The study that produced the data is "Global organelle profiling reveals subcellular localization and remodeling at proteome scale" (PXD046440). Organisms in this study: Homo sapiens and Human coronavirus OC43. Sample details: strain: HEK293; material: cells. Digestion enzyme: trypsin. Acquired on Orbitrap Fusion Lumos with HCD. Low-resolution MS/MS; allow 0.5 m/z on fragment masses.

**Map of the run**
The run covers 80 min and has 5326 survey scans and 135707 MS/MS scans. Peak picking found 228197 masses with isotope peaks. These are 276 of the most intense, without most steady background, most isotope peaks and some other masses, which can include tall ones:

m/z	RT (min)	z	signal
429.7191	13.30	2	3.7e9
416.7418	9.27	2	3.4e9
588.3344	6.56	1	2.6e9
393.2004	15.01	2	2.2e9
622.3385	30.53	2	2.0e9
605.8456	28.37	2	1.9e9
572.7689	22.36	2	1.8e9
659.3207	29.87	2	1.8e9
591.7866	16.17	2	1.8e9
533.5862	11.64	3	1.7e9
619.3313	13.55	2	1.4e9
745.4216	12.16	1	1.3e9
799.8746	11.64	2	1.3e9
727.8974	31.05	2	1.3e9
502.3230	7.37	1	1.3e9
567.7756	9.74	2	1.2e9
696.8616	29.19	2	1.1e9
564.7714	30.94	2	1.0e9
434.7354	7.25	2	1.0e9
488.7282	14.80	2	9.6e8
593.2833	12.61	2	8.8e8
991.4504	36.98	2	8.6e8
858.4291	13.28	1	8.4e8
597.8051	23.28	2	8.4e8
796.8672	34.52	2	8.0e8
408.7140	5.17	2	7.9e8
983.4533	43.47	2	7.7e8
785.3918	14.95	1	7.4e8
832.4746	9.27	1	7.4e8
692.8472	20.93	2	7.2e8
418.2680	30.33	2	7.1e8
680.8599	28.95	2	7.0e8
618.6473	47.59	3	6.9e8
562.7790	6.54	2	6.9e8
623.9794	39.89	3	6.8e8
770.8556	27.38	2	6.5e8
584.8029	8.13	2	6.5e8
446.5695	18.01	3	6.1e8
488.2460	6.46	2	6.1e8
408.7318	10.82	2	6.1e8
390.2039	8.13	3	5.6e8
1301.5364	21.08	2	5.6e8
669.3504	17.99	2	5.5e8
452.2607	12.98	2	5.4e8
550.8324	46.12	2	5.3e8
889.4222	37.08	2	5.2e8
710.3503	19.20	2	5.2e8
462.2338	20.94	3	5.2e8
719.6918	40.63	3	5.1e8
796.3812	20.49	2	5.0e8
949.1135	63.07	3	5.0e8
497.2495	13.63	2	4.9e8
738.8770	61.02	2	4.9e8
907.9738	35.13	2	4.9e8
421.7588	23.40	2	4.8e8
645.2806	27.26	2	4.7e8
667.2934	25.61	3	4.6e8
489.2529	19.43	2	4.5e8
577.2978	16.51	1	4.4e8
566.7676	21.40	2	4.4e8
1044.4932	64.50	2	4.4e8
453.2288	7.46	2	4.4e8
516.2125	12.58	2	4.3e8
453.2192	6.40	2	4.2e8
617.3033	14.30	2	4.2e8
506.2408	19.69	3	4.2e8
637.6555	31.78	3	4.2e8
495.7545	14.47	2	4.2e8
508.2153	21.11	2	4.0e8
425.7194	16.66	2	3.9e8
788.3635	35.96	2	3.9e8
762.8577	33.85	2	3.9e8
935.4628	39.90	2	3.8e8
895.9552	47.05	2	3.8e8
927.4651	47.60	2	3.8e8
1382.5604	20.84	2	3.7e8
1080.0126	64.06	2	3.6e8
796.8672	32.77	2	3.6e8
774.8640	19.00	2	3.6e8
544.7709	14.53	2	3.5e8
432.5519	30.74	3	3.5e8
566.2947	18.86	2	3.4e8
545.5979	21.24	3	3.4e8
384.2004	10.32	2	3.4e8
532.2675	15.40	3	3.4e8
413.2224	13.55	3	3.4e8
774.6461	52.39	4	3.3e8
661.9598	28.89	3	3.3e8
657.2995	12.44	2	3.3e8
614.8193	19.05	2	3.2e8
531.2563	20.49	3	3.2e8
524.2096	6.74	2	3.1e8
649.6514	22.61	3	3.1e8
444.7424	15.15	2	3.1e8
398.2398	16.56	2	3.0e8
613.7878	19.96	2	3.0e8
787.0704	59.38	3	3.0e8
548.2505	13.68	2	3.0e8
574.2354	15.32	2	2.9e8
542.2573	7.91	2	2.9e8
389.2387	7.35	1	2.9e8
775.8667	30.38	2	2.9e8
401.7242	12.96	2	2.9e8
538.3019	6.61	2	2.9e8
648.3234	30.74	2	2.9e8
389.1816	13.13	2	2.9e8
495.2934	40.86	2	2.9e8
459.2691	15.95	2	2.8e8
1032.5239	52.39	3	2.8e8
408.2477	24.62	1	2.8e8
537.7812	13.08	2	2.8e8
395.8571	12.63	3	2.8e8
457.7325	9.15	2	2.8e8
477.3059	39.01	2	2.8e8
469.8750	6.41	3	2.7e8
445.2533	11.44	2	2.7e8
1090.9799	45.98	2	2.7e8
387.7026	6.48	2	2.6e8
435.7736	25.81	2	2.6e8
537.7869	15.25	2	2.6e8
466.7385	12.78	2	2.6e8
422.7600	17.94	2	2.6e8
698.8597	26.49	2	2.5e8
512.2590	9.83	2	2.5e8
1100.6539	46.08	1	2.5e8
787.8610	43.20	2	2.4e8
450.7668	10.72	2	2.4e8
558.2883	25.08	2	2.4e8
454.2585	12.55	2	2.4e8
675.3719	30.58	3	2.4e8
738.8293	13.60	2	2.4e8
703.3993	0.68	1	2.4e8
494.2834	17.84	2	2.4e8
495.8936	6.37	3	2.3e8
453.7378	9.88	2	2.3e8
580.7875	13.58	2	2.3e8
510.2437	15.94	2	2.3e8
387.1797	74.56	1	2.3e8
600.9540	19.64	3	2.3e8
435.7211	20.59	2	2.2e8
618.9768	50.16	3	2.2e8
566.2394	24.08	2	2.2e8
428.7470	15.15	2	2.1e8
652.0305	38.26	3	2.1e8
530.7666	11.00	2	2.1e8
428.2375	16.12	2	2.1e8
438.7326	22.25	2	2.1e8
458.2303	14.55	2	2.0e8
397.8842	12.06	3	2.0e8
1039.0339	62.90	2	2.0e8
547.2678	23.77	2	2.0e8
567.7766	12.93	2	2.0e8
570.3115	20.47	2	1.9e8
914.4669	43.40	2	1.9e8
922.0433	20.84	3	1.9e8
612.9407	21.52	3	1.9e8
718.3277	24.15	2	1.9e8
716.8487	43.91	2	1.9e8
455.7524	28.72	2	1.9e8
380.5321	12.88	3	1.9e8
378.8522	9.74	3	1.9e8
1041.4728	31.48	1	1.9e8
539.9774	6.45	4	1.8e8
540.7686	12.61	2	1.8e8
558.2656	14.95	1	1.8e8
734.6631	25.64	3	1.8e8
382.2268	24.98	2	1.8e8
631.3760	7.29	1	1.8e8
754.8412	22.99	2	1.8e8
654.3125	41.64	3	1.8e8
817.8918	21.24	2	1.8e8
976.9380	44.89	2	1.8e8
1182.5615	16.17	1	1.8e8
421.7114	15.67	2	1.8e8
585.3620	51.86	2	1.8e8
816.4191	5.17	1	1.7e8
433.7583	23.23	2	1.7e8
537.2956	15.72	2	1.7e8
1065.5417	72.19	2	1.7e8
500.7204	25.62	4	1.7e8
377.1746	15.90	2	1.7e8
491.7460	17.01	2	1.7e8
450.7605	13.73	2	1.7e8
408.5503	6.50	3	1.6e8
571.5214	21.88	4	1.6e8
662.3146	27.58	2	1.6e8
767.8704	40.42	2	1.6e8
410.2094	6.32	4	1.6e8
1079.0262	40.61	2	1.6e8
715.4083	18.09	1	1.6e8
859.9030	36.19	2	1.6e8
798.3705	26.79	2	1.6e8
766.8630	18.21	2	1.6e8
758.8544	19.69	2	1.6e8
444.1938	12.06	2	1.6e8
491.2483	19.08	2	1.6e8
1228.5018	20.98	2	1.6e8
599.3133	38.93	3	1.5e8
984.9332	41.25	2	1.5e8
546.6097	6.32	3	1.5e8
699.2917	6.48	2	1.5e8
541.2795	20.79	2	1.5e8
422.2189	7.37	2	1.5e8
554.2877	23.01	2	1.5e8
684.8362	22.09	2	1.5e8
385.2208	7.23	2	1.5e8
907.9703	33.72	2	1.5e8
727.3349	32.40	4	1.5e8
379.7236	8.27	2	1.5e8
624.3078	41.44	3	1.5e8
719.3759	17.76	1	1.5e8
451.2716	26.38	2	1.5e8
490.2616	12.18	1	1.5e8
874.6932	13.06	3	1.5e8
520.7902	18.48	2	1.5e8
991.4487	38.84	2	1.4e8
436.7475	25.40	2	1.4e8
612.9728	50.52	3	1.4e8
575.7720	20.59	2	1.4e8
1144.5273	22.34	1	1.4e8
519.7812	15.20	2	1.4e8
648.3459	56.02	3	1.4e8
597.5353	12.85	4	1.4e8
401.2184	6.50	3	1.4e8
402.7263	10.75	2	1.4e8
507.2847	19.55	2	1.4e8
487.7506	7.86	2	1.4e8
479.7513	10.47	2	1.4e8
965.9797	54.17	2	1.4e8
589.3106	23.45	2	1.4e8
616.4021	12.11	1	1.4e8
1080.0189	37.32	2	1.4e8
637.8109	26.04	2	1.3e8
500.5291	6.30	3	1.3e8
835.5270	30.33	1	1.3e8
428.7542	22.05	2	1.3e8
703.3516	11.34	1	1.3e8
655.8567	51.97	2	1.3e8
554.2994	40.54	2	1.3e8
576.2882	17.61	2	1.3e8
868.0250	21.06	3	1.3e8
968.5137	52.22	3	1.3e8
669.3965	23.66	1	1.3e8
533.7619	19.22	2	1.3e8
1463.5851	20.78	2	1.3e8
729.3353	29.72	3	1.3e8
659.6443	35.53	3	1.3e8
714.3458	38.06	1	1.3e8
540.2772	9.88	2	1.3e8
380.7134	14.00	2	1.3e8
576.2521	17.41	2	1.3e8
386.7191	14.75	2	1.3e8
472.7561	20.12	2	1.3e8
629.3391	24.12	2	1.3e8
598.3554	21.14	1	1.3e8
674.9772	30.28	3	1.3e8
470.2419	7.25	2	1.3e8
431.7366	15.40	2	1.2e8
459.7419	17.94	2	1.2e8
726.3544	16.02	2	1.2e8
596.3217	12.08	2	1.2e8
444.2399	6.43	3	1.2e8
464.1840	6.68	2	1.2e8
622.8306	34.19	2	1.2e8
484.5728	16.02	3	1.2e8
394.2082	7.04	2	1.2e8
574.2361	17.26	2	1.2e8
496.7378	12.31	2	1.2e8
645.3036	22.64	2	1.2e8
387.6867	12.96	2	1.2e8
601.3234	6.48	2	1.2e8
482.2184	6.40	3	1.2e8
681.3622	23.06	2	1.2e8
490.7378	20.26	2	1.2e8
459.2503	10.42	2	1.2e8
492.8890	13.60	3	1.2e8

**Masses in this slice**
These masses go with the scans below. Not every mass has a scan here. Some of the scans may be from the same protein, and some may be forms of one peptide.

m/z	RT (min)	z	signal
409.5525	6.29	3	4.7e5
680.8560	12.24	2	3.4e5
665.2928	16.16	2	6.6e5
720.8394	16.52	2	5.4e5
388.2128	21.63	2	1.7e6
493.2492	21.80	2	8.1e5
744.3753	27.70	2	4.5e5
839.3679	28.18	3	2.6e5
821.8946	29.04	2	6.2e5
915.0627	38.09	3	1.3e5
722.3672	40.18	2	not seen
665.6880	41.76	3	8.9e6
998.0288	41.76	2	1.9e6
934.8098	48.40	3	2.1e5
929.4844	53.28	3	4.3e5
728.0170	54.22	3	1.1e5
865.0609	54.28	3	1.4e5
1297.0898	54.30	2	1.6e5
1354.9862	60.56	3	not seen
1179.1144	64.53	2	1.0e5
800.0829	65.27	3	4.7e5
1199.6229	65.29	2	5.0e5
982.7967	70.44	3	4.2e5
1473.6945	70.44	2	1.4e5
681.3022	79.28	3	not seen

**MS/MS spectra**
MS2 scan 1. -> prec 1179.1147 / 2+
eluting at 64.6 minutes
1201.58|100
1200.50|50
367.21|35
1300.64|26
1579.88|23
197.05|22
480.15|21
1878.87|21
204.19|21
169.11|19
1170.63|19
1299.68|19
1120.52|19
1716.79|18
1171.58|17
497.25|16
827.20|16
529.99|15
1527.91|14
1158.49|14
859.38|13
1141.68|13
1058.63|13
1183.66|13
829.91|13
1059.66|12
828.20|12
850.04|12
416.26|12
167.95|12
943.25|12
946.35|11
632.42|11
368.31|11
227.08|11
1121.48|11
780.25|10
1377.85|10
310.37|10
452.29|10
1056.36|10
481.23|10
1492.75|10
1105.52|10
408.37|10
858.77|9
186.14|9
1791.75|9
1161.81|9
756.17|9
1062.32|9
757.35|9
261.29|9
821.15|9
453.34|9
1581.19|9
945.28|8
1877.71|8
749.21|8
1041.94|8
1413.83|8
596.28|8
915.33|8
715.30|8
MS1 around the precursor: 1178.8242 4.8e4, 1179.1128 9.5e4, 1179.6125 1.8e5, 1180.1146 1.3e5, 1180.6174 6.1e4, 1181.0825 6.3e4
Annotation: {"261.29": "y2 +NK", "408.37": "y3 +F", "756.17": "y6 +GQY", "827.20": "y7 +A", "1200.50": "y10 +PFE", "1299.68": "y11 +V", "1877.71": "y16", "197.05": "b2 +PV", "310.37": "b3 +I", "367.21": "b4 +G", "480.15": "b5 +I", "945.28": "b9", "1058.63": "b10 +I", "169.11": "a2", "452.29": "a5", "368.31": "b4 13C"}
Proposed peptide: PVIGISTYNIVPFEAGQYFNK (very high, 99%)

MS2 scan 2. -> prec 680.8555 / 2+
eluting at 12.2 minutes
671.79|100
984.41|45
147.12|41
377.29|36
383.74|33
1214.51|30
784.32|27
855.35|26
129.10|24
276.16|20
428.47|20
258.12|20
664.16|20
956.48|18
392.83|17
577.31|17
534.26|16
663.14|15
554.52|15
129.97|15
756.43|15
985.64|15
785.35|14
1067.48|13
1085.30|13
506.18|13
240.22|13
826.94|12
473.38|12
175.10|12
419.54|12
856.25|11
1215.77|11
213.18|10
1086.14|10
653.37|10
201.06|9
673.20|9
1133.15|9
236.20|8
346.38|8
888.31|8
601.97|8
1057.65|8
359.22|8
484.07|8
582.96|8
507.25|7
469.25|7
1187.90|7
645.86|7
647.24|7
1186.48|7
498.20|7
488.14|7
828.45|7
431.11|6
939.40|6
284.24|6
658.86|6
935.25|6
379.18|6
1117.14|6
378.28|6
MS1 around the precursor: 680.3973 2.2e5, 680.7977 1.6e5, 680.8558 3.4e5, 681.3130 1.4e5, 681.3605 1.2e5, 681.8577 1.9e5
Annotation: {"147.12": "y1 +K", "276.16": "y2 +E", "377.29": "y3 +T", "506.18": "y4 +E", "577.31": "y5 +A", "888.31": "y8 +PTL", "473.38": "b5", "784.32": "b8 +PTL", "392.83": "b8(2+)", "855.35": "b9 +A", "984.41": "b10 +E", "1214.51": "b12 +TE", "258.12": "y2-H2O", "359.22": "y3-H2O", "488.14": "y4-H2O", "653.37": "b7-H2O", "1067.48": "b11-H2O", "756.43": "a8", "956.48": "a10", "129.10": "a1 or y1-H2O", "671.79": "prec-H2O(2+)", "378.28": "y3 13C", "785.35": "b8 13C", "856.25": "b9 13C"}
Proposed peptide: RSASAPTLAETEK (very high, 99%)

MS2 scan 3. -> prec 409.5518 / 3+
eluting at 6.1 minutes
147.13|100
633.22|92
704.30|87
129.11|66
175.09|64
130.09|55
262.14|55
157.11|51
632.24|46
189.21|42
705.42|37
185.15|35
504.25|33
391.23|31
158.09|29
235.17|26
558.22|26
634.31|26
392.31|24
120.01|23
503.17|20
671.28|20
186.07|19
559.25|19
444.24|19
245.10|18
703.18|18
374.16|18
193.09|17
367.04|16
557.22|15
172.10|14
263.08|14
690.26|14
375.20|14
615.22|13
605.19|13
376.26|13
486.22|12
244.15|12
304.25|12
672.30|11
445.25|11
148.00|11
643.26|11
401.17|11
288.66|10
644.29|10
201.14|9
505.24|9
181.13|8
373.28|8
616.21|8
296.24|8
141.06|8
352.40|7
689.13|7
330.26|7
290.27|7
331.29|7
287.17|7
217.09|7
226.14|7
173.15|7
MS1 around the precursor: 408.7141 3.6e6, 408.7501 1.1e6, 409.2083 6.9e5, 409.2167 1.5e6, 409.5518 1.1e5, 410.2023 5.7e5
Annotation: {"147.13": "y1 +K", "262.14": "y4(2+) +KTF", "633.22": "b6", "704.30": "b7 +A", "129.11": "y1-H2O", "288.66": "b5(2+) or y5-H2O(2+)", "120.01": "imm(F)", "634.31": "b6 13C", "705.42": "b7 13C"}
Proposed peptide: YEPVSGAKTFK (low, 45%); alternatively FNFKKSGSSPK (very low, 10%); alternatively something unlisted (low, 45%)

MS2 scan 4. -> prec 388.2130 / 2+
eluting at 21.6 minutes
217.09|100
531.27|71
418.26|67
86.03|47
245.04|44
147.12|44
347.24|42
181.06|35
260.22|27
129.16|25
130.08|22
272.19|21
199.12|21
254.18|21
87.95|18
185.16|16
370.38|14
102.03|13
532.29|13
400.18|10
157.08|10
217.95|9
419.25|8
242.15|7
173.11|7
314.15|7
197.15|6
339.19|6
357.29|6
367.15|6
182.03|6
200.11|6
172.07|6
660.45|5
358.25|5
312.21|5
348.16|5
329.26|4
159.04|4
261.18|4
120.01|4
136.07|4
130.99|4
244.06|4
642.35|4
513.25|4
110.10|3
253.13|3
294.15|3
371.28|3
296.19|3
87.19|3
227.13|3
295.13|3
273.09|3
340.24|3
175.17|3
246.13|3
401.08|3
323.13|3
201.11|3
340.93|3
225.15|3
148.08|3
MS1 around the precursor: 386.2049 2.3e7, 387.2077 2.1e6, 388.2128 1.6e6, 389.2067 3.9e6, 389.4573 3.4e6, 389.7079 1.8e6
Annotation: {"147.12": "y1 +K", "260.22": "y2 +L", "347.24": "y3 +S", "418.26": "y4 +A", "531.27": "y5 +L", "660.45": "y6 +E", "245.04": "b2 +DE", "129.16": "y1-H2O", "242.15": "y2-H2O", "329.26": "y3-H2O", "400.18": "y4-H2O", "642.35": "y6-H2O", "227.13": "b2-H2O", "87.95": "a1", "217.09": "a2", "86.03": "imm(L/I)", "401.08": "y4-H2O 13C", "419.25": "y4 13C", "532.29": "y5 13C"}
Proposed peptide: DELASLK (very high, 99%)

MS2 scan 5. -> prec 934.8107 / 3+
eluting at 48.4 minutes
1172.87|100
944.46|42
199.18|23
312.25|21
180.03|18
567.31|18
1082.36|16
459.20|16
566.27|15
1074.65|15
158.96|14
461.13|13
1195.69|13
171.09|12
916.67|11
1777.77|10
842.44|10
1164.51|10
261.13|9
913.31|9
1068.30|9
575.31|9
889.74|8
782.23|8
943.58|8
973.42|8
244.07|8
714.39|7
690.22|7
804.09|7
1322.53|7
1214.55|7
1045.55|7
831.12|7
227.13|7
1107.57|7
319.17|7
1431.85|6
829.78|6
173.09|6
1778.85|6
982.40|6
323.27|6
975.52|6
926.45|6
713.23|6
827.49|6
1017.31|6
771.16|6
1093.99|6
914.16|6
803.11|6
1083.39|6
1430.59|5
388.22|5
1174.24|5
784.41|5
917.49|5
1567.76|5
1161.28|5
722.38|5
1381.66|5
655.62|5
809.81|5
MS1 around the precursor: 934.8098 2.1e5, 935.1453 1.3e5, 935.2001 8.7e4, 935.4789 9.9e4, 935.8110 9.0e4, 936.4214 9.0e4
Annotation: {"461.13": "y4", "575.31": "y5 +N", "690.22": "y6 +D", "916.67": "y8 +LL", "1045.55": "y9 +E", "1430.59": "y13", "1567.76": "y14 +H", "784.41": "y14(2+)", "1777.77": "y16 +PL", "889.74": "y16(2+)", "982.40": "y18(2+) +GQ", "1074.65": "y20(2+) +NA", "1172.87": "y22(2+) +PV", "782.23": "y22(3+)", "199.18": "b2 +VV", "312.25": "b3 +L", "459.20": "b4 +M[Oxidation]", "722.38": "b14(2+)", "944.46": "b18(2+)", "171.09": "a2", "917.49": "y8 13C", "1778.85": "y16 13C"}
Proposed peptide: VVLM[Oxidation]PVNAGQPLHASNIELLDNPGC[Carbamidomethyl]K (very high, 99%)

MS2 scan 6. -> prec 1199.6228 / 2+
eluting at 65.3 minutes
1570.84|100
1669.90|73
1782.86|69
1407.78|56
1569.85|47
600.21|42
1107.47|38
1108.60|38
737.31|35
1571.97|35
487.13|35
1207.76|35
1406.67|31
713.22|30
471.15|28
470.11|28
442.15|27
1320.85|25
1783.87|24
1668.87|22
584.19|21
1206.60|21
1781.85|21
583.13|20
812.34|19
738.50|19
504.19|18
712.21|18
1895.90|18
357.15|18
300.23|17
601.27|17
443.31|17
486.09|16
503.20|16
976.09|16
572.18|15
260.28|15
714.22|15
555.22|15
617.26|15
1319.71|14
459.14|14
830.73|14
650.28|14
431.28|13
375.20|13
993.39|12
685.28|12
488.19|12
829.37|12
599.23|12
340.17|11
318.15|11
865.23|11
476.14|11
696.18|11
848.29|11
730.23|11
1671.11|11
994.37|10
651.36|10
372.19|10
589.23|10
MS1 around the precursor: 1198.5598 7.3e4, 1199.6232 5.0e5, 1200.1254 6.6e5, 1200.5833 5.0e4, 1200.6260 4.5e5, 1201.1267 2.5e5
Annotation: {"260.28": "y2 +IK", "375.20": "y3 +D", "503.20": "y4 +Q", "650.28": "y5 +F", "737.31": "y6 +S", "993.39": "y8 +QQ", "1107.47": "y9 +N", "1206.60": "y10 +V", "1319.71": "y11 +L", "1406.67": "y12 +S", "1569.85": "y13 +Y", "1668.87": "y14 +V", "1781.85": "y15 +L", "300.23": "b3 +NGQ", "357.15": "b4 +G", "504.19": "b5 +F", "617.26": "b6 +I", "730.23": "b7 +L", "829.37": "b8 +V", "1895.90": "b17", "848.29": "y7-NH3", "340.17": "b4-NH3", "486.09": "b5-H2O", "487.13": "b5-NH3", "599.23": "b6-H2O", "600.21": "b6-NH3", "712.21": "b7-H2O", "713.22": "b7-NH3", "812.34": "b8-NH3", "476.14": "a5", "589.23": "a6", "488.19": "b5-NH3 13C", "601.27": "b6-NH3 13C", "714.22": "b7-NH3 13C", "738.50": "y6 13C"}
Proposed peptide: NGQGFILVYSLVNQQSFQDIK (very high, 99%)

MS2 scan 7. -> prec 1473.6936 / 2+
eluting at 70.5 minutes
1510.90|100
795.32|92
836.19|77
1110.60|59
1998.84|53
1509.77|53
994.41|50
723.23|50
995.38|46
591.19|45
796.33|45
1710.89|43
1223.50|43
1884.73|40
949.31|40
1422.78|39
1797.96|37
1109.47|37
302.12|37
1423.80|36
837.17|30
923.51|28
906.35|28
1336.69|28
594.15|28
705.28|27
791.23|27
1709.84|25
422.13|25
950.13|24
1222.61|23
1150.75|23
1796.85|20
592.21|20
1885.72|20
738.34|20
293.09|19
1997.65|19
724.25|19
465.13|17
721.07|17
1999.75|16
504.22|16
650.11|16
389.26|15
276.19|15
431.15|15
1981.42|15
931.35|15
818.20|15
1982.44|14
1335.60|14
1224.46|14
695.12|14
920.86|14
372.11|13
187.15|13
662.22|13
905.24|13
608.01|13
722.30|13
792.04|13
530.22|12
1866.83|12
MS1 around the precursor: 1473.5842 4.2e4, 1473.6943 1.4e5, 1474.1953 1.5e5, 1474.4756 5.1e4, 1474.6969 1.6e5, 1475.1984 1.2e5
Annotation: {"276.19": "y2 +EK", "389.26": "y3 +L", "504.22": "y4 +D", "591.19": "y5 +S", "738.34": "y6 +F", "795.32": "y7 +G", "923.51": "y8 +Q", "994.41": "y9 +A", "1109.47": "y10 +D", "1222.61": "y11 +L", "1335.60": "y12 +L", "1422.78": "y13 +S", "1509.77": "y14 +S", "1709.84": "y16 +SI", "1796.85": "y17 +S", "302.12": "b3 +DGE", "465.13": "b4 +Y", "594.15": "b5 +E", "723.23": "b6 +E", "836.19": "b7 +L", "949.31": "b8 +L", "372.11": "y3-NH3", "906.35": "y8-NH3", "1866.83": "y18-NH3", "705.28": "b6-H2O", "818.20": "b7-H2O", "931.35": "b8-H2O", "695.12": "a6", "592.21": "y5 13C", "724.25": "b6 13C", "796.33": "y7 13C", "837.17": "b7 13C", "950.13": "b8 13C", "1423.80": "y13 13C"}
Proposed peptide: DGEYEELLNSSSISSLLDAQGFSDLEK (very high, 99%)

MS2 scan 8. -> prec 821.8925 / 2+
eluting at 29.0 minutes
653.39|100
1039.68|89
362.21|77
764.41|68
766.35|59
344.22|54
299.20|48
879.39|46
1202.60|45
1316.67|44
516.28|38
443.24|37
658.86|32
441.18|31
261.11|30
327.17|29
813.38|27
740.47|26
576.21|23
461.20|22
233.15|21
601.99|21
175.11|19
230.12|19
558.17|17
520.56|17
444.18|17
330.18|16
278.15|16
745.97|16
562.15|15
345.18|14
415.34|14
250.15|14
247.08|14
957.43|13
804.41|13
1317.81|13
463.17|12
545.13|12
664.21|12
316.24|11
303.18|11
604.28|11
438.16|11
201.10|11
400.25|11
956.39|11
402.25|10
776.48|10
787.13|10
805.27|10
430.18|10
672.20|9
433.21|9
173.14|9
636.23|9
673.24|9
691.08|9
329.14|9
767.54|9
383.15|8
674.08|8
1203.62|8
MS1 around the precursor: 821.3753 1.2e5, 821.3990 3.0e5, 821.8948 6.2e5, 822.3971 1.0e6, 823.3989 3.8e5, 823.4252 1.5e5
Annotation: {"175.11": "y1 +R", "303.18": "y2 +Q", "402.25": "y3 +V", "516.28": "y4 +N", "653.39": "y5 +H", "766.35": "y6 +I", "879.39": "y7 +L", "1039.68": "y8 +C[Carbamidomethyl]", "520.56": "y8(2+)", "1202.60": "y9 +Y", "601.99": "y9(2+)", "1316.67": "y10 +N", "658.86": "y10(2+)", "740.47": "y11(2+) +Y", "327.17": "b2 +YY", "441.18": "b3 +N", "604.28": "b4 +Y", "764.41": "b5 +C[Carbamidomethyl]", "299.20": "a2", "576.21": "a4", "767.54": "y6 13C", "1203.62": "y9 13C", "1317.81": "y10 13C"}
Proposed peptide: YYNYC[Carbamidomethyl]LIHNVQR (very high, 99%)

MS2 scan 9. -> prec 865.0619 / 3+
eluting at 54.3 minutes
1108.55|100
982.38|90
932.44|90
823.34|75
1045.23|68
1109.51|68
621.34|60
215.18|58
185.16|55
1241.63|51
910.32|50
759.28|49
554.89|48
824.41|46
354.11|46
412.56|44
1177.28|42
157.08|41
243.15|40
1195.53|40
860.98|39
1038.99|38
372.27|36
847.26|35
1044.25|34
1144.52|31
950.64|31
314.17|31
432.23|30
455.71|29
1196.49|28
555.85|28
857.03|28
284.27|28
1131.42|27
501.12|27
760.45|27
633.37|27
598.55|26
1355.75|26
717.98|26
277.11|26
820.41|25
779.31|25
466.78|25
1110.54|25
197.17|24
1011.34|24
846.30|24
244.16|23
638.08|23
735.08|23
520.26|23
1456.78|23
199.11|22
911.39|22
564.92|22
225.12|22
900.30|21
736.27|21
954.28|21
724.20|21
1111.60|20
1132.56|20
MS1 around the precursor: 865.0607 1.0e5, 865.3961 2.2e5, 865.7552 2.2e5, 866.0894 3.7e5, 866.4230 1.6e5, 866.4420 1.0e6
Annotation: {"432.23": "y4", "823.34": "y7 +PFM[Oxidation]", "910.32": "y8 +S", "455.71": "y8(2+)", "1011.34": "y9 +T", "1108.55": "y10 +P", "554.89": "y10(2+)", "1195.53": "y11 +S", "598.55": "y11(2+)", "185.16": "b2 +AL", "314.17": "b3 +E", "1131.42": "y20-H2O(2+)", "1144.52": "b21-H2O(2+)", "820.41": "a8", "157.08": "a2 or y1-H2O", "824.41": "y7 13C", "911.39": "y8 13C", "1109.51": "y10 13C", "1196.49": "y11 13C"}
Proposed peptide: ALEYSNGIFDC[Carbamidomethyl]QSPTSPFM[Oxidation]GSLR (high, 90%)

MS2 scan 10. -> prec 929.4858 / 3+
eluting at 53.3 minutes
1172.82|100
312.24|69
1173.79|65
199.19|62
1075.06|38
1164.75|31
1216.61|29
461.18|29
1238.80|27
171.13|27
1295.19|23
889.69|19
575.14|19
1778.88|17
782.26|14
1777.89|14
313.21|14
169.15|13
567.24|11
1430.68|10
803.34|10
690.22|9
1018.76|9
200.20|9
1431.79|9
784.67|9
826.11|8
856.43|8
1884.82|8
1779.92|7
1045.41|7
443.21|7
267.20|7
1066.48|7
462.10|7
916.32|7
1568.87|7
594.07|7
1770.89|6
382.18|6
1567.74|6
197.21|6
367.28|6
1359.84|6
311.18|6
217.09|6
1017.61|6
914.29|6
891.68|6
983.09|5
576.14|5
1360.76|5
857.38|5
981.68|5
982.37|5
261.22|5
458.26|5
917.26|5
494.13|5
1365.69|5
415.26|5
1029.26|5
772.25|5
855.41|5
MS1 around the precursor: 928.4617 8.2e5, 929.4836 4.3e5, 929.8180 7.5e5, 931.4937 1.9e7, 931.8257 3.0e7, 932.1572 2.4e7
Against scan 5, the neutral mass is about 15.97 Da lighter. Shared peaks include that scan's y9, y13, y14, y14(2+), y16, y16(2+), y22(2+) and y22(3+).
Annotation: {"461.18": "y4", "575.14": "y5 +N", "690.22": "y6 +D", "803.34": "y7 +L", "916.32": "y8 +L", "1045.41": "y9 +E", "1430.68": "y13", "1567.74": "y14 +H", "784.67": "y14(2+)", "1777.89": "y16 +PL", "889.69": "y16(2+)", "1017.61": "y19(2+) +AGQ", "1172.82": "y22(2+) +PVN", "782.26": "y22(3+)", "826.11": "y23(3+) +M", "199.19": "b2 +VV", "312.24": "b3 +L", "171.13": "a2", "415.26": "a4", "462.10": "y4 13C", "576.14": "y5 13C", "917.26": "y8 13C", "1431.79": "y13 13C", "1568.87": "y14 13C", "1778.88": "y16 13C"}
Proposed peptide: VVLMPVNAGQPLHASNIELLDNPGC[Carbamidomethyl]K (very high, 99%)

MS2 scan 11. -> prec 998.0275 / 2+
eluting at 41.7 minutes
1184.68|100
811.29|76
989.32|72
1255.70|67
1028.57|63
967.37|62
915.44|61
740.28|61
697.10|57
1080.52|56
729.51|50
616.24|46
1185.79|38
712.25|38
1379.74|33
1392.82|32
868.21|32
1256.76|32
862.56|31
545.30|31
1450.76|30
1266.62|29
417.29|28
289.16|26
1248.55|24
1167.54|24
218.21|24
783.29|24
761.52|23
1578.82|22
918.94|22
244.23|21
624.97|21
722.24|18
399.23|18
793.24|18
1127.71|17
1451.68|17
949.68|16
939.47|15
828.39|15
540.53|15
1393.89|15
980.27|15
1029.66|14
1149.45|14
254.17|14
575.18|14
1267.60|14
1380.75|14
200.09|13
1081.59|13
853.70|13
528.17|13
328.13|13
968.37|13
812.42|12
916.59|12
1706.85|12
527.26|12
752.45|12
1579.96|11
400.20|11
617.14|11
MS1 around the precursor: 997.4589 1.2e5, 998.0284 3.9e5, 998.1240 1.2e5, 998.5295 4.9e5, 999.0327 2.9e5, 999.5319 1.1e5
Annotation: {"218.21": "y2 +AK", "289.16": "y3 +A", "417.29": "y4 +Q", "545.30": "y5 +Q", "616.24": "y6 +A", "729.51": "y7 +L", "828.39": "y8 +V", "915.44": "y9 +S", "1028.57": "y10 +I", "1127.71": "y11 +V", "1184.68": "y12 +G", "1255.70": "y13 +A", "1392.82": "y14 +H", "697.10": "y14(2+)", "761.52": "y15(2+) +E", "862.56": "y17(2+) +SD", "918.94": "y18(2+) +L", "740.28": "b7", "811.29": "b8 +A", "868.21": "b9 +G", "967.37": "b10 +V", "1080.52": "b11 +I", "1167.54": "b12 +S", "1266.62": "b13 +V", "1379.74": "b14 +L", "1450.76": "b15 +A", "1578.82": "b16 +Q", "1706.85": "b17 +Q", "200.09": "y2-H2O", "399.23": "y4-H2O", "527.26": "y5-H2O", "528.17": "y5-NH3", "752.45": "y15-H2O(2+)", "254.17": "b3-H2O", "722.24": "b7-H2O", "793.24": "b8-H2O", "1149.45": "b12-H2O", "1248.55": "b13-H2O", "244.23": "a3", "575.18": "a6", "783.29": "a8", "939.47": "a10", "989.32": "prec-H2O(2+)", "617.14": "y6 13C", "812.42": "b8 13C", "916.59": "y9 13C", "968.37": "b10 13C", "1029.66": "y10 13C", "1081.59": "b11 13C", "1185.79": "y12 13C", "1256.76": "y13 13C", "1267.60": "b13 13C", "1380.75": "b14 13C", "1393.89": "y14 13C", "1451.68": "b15 13C", "1579.96": "b16 13C"}
Proposed peptide: GTLSDEHAGVISVLAQQAAK (very high, 99%)

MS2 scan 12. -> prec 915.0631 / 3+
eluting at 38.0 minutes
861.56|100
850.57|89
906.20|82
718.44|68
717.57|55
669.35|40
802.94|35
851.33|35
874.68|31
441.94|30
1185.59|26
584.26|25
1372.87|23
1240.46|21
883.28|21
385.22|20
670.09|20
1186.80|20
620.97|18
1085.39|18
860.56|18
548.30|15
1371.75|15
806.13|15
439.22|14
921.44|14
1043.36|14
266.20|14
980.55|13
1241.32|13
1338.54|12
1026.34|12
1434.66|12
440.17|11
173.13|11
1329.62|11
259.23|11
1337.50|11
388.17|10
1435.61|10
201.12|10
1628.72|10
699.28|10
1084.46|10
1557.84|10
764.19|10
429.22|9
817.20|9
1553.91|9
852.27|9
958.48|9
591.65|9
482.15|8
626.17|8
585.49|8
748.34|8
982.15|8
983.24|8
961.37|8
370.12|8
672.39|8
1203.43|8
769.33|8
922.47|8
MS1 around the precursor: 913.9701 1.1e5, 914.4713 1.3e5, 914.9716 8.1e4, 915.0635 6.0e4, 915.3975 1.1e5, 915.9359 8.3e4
Annotation: {"548.30": "y5", "764.19": "y7 +TD", "980.55": "y9 +SE", "1240.46": "y11 +PY", "620.97": "y11(2+)", "1337.50": "y12 +P", "669.35": "y12(2+)", "1434.66": "y13 +P", "850.57": "y16(2+) +PPA", "388.17": "b3 +EEE", "1043.36": "b8", "370.12": "b3-H2O", "699.28": "b6-H2O", "259.23": "b2 or b4(2+)", "717.57": "y13(2+) or b6", "1435.61": "y13 13C"}
Proposed peptide: EEEEEAYYPPAPPPYSETDSQASR isolated at M+1 (high, 90%)

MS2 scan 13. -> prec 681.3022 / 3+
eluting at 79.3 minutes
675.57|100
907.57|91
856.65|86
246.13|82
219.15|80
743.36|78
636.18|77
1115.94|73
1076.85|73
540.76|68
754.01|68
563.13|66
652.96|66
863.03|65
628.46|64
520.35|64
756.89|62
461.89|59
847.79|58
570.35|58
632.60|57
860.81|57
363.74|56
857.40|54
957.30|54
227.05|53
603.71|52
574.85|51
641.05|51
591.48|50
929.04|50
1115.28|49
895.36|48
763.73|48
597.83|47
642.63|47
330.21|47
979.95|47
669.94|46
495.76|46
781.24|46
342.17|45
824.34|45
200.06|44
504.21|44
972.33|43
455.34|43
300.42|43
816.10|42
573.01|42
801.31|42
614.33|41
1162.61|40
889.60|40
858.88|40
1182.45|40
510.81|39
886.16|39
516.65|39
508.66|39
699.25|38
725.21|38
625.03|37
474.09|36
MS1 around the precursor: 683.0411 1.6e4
Annotation: none made
Proposed peptide: unassigned

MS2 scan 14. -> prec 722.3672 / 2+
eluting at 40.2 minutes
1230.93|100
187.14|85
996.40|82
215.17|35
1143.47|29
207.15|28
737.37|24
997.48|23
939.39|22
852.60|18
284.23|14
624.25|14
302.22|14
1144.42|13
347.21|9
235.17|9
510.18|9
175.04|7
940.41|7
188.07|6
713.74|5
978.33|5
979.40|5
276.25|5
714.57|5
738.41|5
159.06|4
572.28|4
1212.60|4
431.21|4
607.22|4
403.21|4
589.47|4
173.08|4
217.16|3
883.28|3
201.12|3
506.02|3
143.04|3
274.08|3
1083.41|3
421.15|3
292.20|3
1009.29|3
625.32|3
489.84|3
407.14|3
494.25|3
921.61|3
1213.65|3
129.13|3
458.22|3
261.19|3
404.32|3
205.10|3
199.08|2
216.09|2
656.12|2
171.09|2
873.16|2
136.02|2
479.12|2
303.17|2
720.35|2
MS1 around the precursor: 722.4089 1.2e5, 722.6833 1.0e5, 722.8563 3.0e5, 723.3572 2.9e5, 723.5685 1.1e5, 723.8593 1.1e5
Annotation: {"403.21": "a4", "996.40": "b9-NH3 or y8-NH3"}
Proposed peptide: SSQQQTQPQKQR (low, 50%); alternatively something unlisted (low, 50%)

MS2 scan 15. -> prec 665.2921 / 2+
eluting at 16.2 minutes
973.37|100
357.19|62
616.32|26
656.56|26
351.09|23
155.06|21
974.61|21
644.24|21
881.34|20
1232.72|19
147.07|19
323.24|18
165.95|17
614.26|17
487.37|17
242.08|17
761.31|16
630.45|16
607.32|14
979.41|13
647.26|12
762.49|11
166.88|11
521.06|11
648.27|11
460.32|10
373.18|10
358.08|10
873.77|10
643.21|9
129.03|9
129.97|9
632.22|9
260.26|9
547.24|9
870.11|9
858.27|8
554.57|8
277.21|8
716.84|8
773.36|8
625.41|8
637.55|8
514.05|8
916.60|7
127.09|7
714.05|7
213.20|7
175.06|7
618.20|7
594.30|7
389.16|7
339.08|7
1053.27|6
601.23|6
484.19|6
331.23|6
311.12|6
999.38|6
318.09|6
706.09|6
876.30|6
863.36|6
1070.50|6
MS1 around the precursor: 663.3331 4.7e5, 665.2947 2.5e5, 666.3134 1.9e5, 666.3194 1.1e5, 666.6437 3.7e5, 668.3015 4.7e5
Annotation: {"147.07": "y1 +K", "260.26": "y2 +L", "331.23": "y3 +A", "460.32": "y4 +E", "632.22": "y6 +GD", "761.31": "y7 +E", "876.30": "y8 +D", "973.37": "y9 +P", "487.37": "y9(2+)", "155.06": "b2 +PG", "242.08": "b3 +S", "357.19": "b4 +D", "999.38": "b10", "129.03": "y1-H2O", "614.26": "y6-H2O", "858.27": "y8-H2O", "339.08": "b4-H2O", "127.09": "a2", "656.56": "prec-H2O(2+)", "358.08": "b4 13C"}
Proposed peptide: PGSDPDEGDEALK (very high, 99%)

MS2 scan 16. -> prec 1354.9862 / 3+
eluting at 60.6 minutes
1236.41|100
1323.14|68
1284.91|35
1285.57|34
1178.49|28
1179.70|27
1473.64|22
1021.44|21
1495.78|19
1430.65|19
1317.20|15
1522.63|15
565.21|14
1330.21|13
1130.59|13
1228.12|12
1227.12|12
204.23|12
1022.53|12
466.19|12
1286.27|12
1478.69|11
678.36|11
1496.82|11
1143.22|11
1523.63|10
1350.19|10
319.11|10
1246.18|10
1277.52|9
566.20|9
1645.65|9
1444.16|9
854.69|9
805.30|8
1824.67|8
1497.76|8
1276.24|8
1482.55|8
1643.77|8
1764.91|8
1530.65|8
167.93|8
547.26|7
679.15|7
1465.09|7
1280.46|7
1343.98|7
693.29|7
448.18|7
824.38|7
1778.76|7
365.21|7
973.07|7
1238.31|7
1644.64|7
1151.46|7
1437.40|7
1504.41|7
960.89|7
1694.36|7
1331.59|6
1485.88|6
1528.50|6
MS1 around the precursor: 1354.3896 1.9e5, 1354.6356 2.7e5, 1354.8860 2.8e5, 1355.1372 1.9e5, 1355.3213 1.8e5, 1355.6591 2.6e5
Annotation: {"319.11": "y3 +SGR", "693.29": "y12(2+)", "854.69": "y14(2+) +RS[Phospho]", "960.89": "y16(2+) +PD", "1236.41": "y21(2+)", "1284.91": "y22(2+) +P", "1473.64": "y25(2+) +FDD", "365.21": "b3 +INH", "466.19": "b4 +T", "565.21": "b5 +V", "678.36": "b6 +I", "1021.44": "b9 +LDD", "1495.78": "b13", "805.30": "y14-H3PO4(2+)", "1227.12": "y21-H2O(2+)", "448.18": "b4-H2O", "1478.69": "b13-NH3", "1444.16": "b25-H2O(2+)", "1645.65": "b29-H3PO4(2+)", "1178.49": "b21(2+) or y20-H2O(2+)", "1022.53": "b9 13C", "1496.82": "b13 13C"}
Proposed peptide: INHTVILDDPFDDPPDLLIPDRS[Phospho]PEPTREQLDSGR (moderate, 75%); alternatively INHTVILDDPFDDPPDLLIPDRSPEPT[Phospho]REQLDSGR (very low, 10%); alternatively INHTVILDDPFDDPPDLLIPDRSPEPTREQLDS[Phospho]GR (very low, 5%); alternatively something unlisted (very low, 10%)

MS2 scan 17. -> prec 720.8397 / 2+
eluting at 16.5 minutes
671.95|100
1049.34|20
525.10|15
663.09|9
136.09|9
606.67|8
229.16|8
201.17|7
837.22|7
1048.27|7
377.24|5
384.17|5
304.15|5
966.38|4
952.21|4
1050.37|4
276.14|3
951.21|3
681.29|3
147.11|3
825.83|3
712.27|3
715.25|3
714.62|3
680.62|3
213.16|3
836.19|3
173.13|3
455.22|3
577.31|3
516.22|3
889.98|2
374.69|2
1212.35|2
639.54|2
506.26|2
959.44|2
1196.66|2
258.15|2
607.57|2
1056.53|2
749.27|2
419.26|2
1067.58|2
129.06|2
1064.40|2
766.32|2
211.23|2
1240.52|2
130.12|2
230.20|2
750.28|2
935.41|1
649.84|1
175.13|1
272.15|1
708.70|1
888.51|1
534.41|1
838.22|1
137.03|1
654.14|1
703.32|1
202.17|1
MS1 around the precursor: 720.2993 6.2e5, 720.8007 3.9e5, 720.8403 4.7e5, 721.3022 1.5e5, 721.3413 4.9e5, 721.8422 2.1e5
Relative to scan 2, this peptide measures about 79.97 Da heavier. The peaks in common include scan 2's y1, y2, y3, y4 and y5. Moved by the same mass: that scan's b9 to 935.41.
Annotation: {"147.11": "y1 +K", "276.14": "y2 +E", "377.24": "y3 +T", "506.26": "y4 +E", "577.31": "y5 +A", "959.44": "y9", "935.41": "b9", "258.15": "y2-H2O", "384.17": "b4-H3PO4", "455.22": "b5-H3PO4", "766.32": "b8-H3PO4", "419.26": "b9-H3PO4(2+)", "966.38": "b10-H3PO4", "1067.58": "b11-H3PO4", "1196.66": "b12-H3PO4", "525.10": "a5", "671.95": "prec-H3PO4(2+)"}
Proposed peptide: RSAS[Phospho]APTLAETEK (moderate, 80%); alternatively RS[Phospho]ASAPTLAETEK (very low, 20%)

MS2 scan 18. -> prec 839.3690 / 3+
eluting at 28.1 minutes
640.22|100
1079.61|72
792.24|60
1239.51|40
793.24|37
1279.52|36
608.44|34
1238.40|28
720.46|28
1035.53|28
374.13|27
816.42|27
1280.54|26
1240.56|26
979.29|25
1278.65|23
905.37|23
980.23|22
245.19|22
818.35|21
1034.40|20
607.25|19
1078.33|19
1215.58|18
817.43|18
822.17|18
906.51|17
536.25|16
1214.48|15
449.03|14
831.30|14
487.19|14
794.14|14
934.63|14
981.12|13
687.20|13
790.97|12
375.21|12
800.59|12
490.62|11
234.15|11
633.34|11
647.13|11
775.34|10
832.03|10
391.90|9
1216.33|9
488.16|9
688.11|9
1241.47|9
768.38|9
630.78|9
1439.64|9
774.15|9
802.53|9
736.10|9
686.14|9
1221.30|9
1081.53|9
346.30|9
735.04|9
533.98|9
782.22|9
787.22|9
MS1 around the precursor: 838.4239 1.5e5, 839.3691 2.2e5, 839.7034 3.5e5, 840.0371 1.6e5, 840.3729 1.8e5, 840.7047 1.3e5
Annotation: {"234.15": "y2 +SK", "449.03": "y5 +GSA", "536.25": "y6 +S", "607.25": "y7 +A", "792.24": "y9 +GQ", "905.37": "y10 +L", "1278.65": "y13 +PM[Oxidation]E", "640.22": "y13(2+)", "687.20": "b6", "979.29": "b8 +EY", "1078.33": "b9 +V", "1238.40": "b10 +C[Carbamidomethyl]", "374.13": "y4-H2O", "1034.40": "y11 or b18(2+)", "793.24": "y9 13C"}
Proposed peptide: KQEDGEEYVC[Carbamidomethyl]PM[Oxidation]ELGQASGSASK (very high, 99%)

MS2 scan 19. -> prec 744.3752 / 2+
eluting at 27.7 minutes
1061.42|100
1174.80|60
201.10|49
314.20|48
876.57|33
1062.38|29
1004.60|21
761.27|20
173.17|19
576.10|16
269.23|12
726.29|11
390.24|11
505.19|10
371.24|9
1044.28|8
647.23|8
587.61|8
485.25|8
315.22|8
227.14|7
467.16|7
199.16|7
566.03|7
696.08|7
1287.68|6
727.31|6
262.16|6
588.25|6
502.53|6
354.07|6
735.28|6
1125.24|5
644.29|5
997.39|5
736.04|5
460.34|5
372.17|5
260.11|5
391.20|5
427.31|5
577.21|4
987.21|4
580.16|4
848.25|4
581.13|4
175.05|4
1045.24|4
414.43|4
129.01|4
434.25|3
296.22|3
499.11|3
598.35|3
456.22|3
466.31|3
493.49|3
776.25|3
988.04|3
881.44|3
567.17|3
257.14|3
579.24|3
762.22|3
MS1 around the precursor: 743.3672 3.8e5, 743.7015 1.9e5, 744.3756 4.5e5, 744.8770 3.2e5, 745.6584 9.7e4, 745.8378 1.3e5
Annotation: {"175.05": "y1 +R", "262.16": "y2 +S", "390.24": "y3 +Q", "505.19": "y4 +D", "576.10": "y5 +A", "647.23": "y6 +A", "761.27": "y7 +N", "876.57": "y8 +D", "1004.60": "y9 +Q", "1061.42": "y10 +G", "1174.80": "y11 +L", "1287.68": "y12 +I", "644.29": "y12(2+)", "201.10": "b2 +SL", "314.20": "b3 +I", "427.31": "b4 +L", "1044.28": "y10-NH3", "296.22": "b3-H2O", "466.31": "b5-H2O", "173.17": "a2", "456.22": "a5", "577.21": "y5 13C", "762.22": "y7 13C", "1045.24": "y10-NH3 13C", "1062.38": "y10 13C"}
Proposed peptide: SLILGQDNAADQSR (very high, 99%)

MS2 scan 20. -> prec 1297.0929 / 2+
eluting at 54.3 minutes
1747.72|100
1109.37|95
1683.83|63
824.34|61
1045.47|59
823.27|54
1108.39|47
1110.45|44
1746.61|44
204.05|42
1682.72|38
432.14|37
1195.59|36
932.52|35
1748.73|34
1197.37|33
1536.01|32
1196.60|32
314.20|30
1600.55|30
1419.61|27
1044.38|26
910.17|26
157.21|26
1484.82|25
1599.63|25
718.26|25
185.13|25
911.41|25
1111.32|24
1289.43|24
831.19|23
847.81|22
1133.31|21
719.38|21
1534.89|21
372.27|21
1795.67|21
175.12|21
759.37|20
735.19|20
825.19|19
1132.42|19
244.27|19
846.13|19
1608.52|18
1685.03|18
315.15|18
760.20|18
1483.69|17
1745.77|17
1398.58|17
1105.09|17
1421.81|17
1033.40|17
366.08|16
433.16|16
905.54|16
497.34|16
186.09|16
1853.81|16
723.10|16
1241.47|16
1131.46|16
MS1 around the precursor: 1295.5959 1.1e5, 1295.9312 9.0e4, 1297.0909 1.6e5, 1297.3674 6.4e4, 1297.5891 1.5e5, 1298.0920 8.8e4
Same neutral mass as scan 9, in a different charge state and at about the same time. Shared peaks include scan 9's b2, b3, y4, y7, y8, y10 and y11.
Annotation: {"175.12": "y1 +R", "432.14": "y4 +GSL", "823.27": "y7 +PFM[Oxidation]", "910.17": "y8 +S", "1108.39": "y10 +PT", "1195.59": "y11 +S", "1483.69": "y13 +C[Carbamidomethyl]Q", "1745.77": "y15 +FD", "185.13": "b2 +AL", "314.20": "b3 +E", "735.19": "b7", "1398.58": "b12", "1683.83": "b15 +SPT", "1131.46": "y20-H2O(2+)", "718.26": "b7-NH3", "831.19": "b8-NH3", "157.21": "a2 or y1-H2O", "1196.60": "y11 13C", "1685.03": "b15 13C"}
Proposed peptide: ALEYSNGIFDC[Carbamidomethyl]QSPTSPFM[Oxidation]GSLR (very high, 99%)

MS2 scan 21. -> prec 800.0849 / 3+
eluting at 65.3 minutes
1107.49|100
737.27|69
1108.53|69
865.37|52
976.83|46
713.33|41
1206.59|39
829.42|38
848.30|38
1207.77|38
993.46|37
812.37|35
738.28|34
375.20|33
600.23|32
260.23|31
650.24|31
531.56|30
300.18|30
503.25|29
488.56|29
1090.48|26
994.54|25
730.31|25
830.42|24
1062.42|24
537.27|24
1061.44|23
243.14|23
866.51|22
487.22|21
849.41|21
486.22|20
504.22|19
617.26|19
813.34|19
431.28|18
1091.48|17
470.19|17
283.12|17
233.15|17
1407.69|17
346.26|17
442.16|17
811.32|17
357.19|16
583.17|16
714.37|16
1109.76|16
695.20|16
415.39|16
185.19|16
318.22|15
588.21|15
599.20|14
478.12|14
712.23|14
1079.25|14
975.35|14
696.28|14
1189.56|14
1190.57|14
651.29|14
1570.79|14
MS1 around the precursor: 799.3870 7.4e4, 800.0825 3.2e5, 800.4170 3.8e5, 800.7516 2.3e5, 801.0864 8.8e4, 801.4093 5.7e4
Same neutral mass as scan 6, in a different charge state and at about the same time. The peaks in common include scan 6's y2, y3, y4, y5, y6, y8, y9 and y10.
Annotation: {"260.23": "y2 +IK", "375.20": "y3 +D", "503.25": "y4 +Q", "650.24": "y5 +F", "737.27": "y6 +S", "865.37": "y7 +Q", "993.46": "y8 +Q", "1107.49": "y9 +N", "1206.59": "y10 +V", "300.18": "b3 +NGQ", "617.26": "b6 +GFI", "730.31": "b7 +L", "829.42": "b8 +V", "415.39": "b8(2+)", "243.14": "y2-NH3", "1090.48": "y9-NH3", "1189.56": "y10-NH3", "283.12": "b3-NH3", "487.22": "b5-NH3", "599.20": "b6-H2O", "600.23": "b6-NH3", "713.33": "b7-NH3", "811.32": "b8-H2O", "812.37": "b8-NH3", "357.19": "b4 or y3-H2O", "486.22": "b5-H2O or y4-NH3", "651.29": "y5 13C", "714.37": "b7-NH3 13C", "738.28": "y6 13C", "813.34": "b8-NH3 13C", "830.42": "b8 13C", "866.51": "y7 13C", "994.54": "y8 13C", "1091.48": "y9-NH3 13C", "1108.53": "y9 13C"}
Proposed peptide: NGQGFILVYSLVNQQSFQDIK (very high, 99%)

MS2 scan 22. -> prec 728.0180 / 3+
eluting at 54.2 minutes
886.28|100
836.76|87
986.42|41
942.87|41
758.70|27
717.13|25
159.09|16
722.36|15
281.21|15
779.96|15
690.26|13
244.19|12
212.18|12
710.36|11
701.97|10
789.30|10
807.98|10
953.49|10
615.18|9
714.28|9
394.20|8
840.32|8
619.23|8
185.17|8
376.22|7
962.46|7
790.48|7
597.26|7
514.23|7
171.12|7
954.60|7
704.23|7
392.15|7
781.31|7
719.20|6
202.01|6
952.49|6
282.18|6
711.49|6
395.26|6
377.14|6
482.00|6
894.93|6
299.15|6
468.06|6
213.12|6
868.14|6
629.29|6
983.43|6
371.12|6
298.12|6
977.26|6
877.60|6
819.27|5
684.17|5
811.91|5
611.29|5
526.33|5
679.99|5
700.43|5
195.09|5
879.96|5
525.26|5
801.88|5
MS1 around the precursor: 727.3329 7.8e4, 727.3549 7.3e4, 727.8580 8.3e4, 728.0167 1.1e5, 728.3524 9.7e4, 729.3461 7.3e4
Annotation: {"392.15": "y3 +GC[Carbamidomethyl]R", "619.23": "y5 +NL", "789.30": "y7 +GL", "701.97": "y12(2+)", "758.70": "y13(2+) +L", "807.98": "y14(2+) +V", "836.76": "y15(2+) +G", "886.28": "y16(2+) +V", "942.87": "y17(2+) +I", "986.42": "y18(2+) +S", "212.18": "b2 +NP", "299.15": "b3 +S", "714.28": "y6-H2O", "195.09": "b2-NH3", "281.21": "b3-H2O", "394.20": "b4-H2O", "722.36": "prec-H2O(3+)"}
Proposed peptide: NPSIVGVLC[Carbamidomethyl]TDSQGLNLGC[Carbamidomethyl]R with a sodium ion in place of a proton (+21.982 Da) (unlocalised) (high, 90%)

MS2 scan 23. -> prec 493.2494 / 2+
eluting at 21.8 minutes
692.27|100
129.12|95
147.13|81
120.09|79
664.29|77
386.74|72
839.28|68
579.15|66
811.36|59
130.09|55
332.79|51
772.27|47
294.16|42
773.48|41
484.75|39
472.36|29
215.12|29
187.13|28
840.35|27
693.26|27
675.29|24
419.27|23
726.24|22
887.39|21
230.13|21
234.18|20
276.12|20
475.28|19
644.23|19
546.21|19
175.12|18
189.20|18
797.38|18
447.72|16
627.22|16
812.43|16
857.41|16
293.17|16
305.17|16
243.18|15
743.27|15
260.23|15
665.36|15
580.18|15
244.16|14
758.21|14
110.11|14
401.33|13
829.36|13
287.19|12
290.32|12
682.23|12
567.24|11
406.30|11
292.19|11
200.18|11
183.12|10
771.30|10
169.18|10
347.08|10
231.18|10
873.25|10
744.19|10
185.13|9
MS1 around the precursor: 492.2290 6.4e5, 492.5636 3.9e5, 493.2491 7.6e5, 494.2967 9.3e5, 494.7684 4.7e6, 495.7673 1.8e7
Annotation: {"147.13": "y1 +K", "294.16": "y2 +F", "567.24": "y4 +C[Carbamidomethyl]L", "682.23": "y5 +D", "419.27": "b3 +FRD", "579.15": "b4 +C[Carbamidomethyl]", "692.27": "b5 +L", "839.28": "b6 +F", "129.12": "y1-H2O", "287.19": "b2-NH3", "675.29": "b5-NH3", "276.12": "a2 or y2-H2O", "580.18": "b4 13C", "693.26": "b5 13C", "840.35": "b6 13C"}
Proposed peptide: FRDC[Carbamidomethyl]LFK (low, 60%); alternatively something unlisted (low, 40%)

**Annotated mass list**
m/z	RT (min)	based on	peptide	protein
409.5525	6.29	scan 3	YEPVSGAKTFK (only a guess)	ADGRE5 (or a close relative), if the peptide is right
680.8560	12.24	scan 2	RSASAPTLAETEK	a variant or close relative of PPFIBP1
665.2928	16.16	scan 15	PGSDPDEGDEALK	ITPR2
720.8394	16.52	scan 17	RSAS[Phospho]APTLAETEK (site uncertain)	a variant or close relative of PPFIBP1
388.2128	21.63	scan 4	DELASLK	PPFIBP1
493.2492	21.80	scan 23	FRDC[Carbamidomethyl]LFK (uncertain)	ITPR2 (or a close relative), if the peptide is right
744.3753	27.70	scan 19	SLILGQDNAADQSR	EMC3
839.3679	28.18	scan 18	KQEDGEEYVC[Carbamidomethyl]PM[Oxidation]ELGQASGSASK	PPFIBP1
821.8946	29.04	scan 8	YYNYC[Carbamidomethyl]LIHNVQR	PPIL4
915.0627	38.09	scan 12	EEEEEAYYPPAPPPYSETDSQASR isolated at M+1	LSR
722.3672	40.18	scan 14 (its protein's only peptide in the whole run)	SSQQQTQPQKQR (only a guess)	CCAR1, if the peptide is right (rests on one peptide)
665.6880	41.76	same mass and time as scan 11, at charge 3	GTLSDEHAGVISVLAQQAAK	LAMTOR5
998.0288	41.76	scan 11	GTLSDEHAGVISVLAQQAAK	LAMTOR5
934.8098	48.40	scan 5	VVLM[Oxidation]PVNAGQPLHASNIELLDNPGC[Carbamidomethyl]K	ITPR2
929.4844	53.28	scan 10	VVLMPVNAGQPLHASNIELLDNPGC[Carbamidomethyl]K	ITPR2
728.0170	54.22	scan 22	NPSIVGVLC[Carbamidomethyl]TDSQGLNLGC[Carbamidomethyl]R and a sodium ion in place of a proton (+21.982 Da), position not fixed by the fragments	LAMTOR5
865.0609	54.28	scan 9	ALEYSNGIFDC[Carbamidomethyl]QSPTSPFM[Oxidation]GSLR	PPFIBP1
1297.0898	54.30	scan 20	ALEYSNGIFDC[Carbamidomethyl]QSPTSPFM[Oxidation]GSLR	PPFIBP1
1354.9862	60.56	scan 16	INHTVILDDPFDDPPDLLIPDRS[Phospho]PEPTREQLDSGR (site uncertain)	PPIL4
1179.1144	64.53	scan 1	PVIGISTYNIVPFEAGQYFNK	COX11
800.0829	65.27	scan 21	NGQGFILVYSLVNQQSFQDIK	RAP2B (or a close relative)
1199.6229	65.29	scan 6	NGQGFILVYSLVNQQSFQDIK	RAP2B (or a close relative)
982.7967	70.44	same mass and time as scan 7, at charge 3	DGEYEELLNSSSISSLLDAQGFSDLEK	PPFIBP1
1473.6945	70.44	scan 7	DGEYEELLNSSSISSLLDAQGFSDLEK	PPFIBP1
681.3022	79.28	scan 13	not assigned	-

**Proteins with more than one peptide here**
- Scans 2, 4, 7, 9, 17, 18 and 20: 5 peptides of Liprin-beta-1 (PPFIBP1, Q86W92) or of its close relatives.
- Scans 5, 10 and 15: 2 peptides of Inositol 1,4,5-trisphosphate-gated calcium channel ITPR2 (ITPR2, Q14571). These scans cover residues 182-207 and 2128-2140 of its 2701 residues. Scan 23 may belong here too.
- Scans 8 and 16: 2 peptides of Peptidyl-prolyl cis-trans isomerase-like 4 (PPIL4, Q8WUA2). These scans cover residues 36-47 and 156-190 of its 492 residues.
- Scans 11 and 22: 2 peptides of Ragulator complex protein LAMTOR5 (LAMTOR5, O43504). These scans cover residues 15-54 of its 91 residues.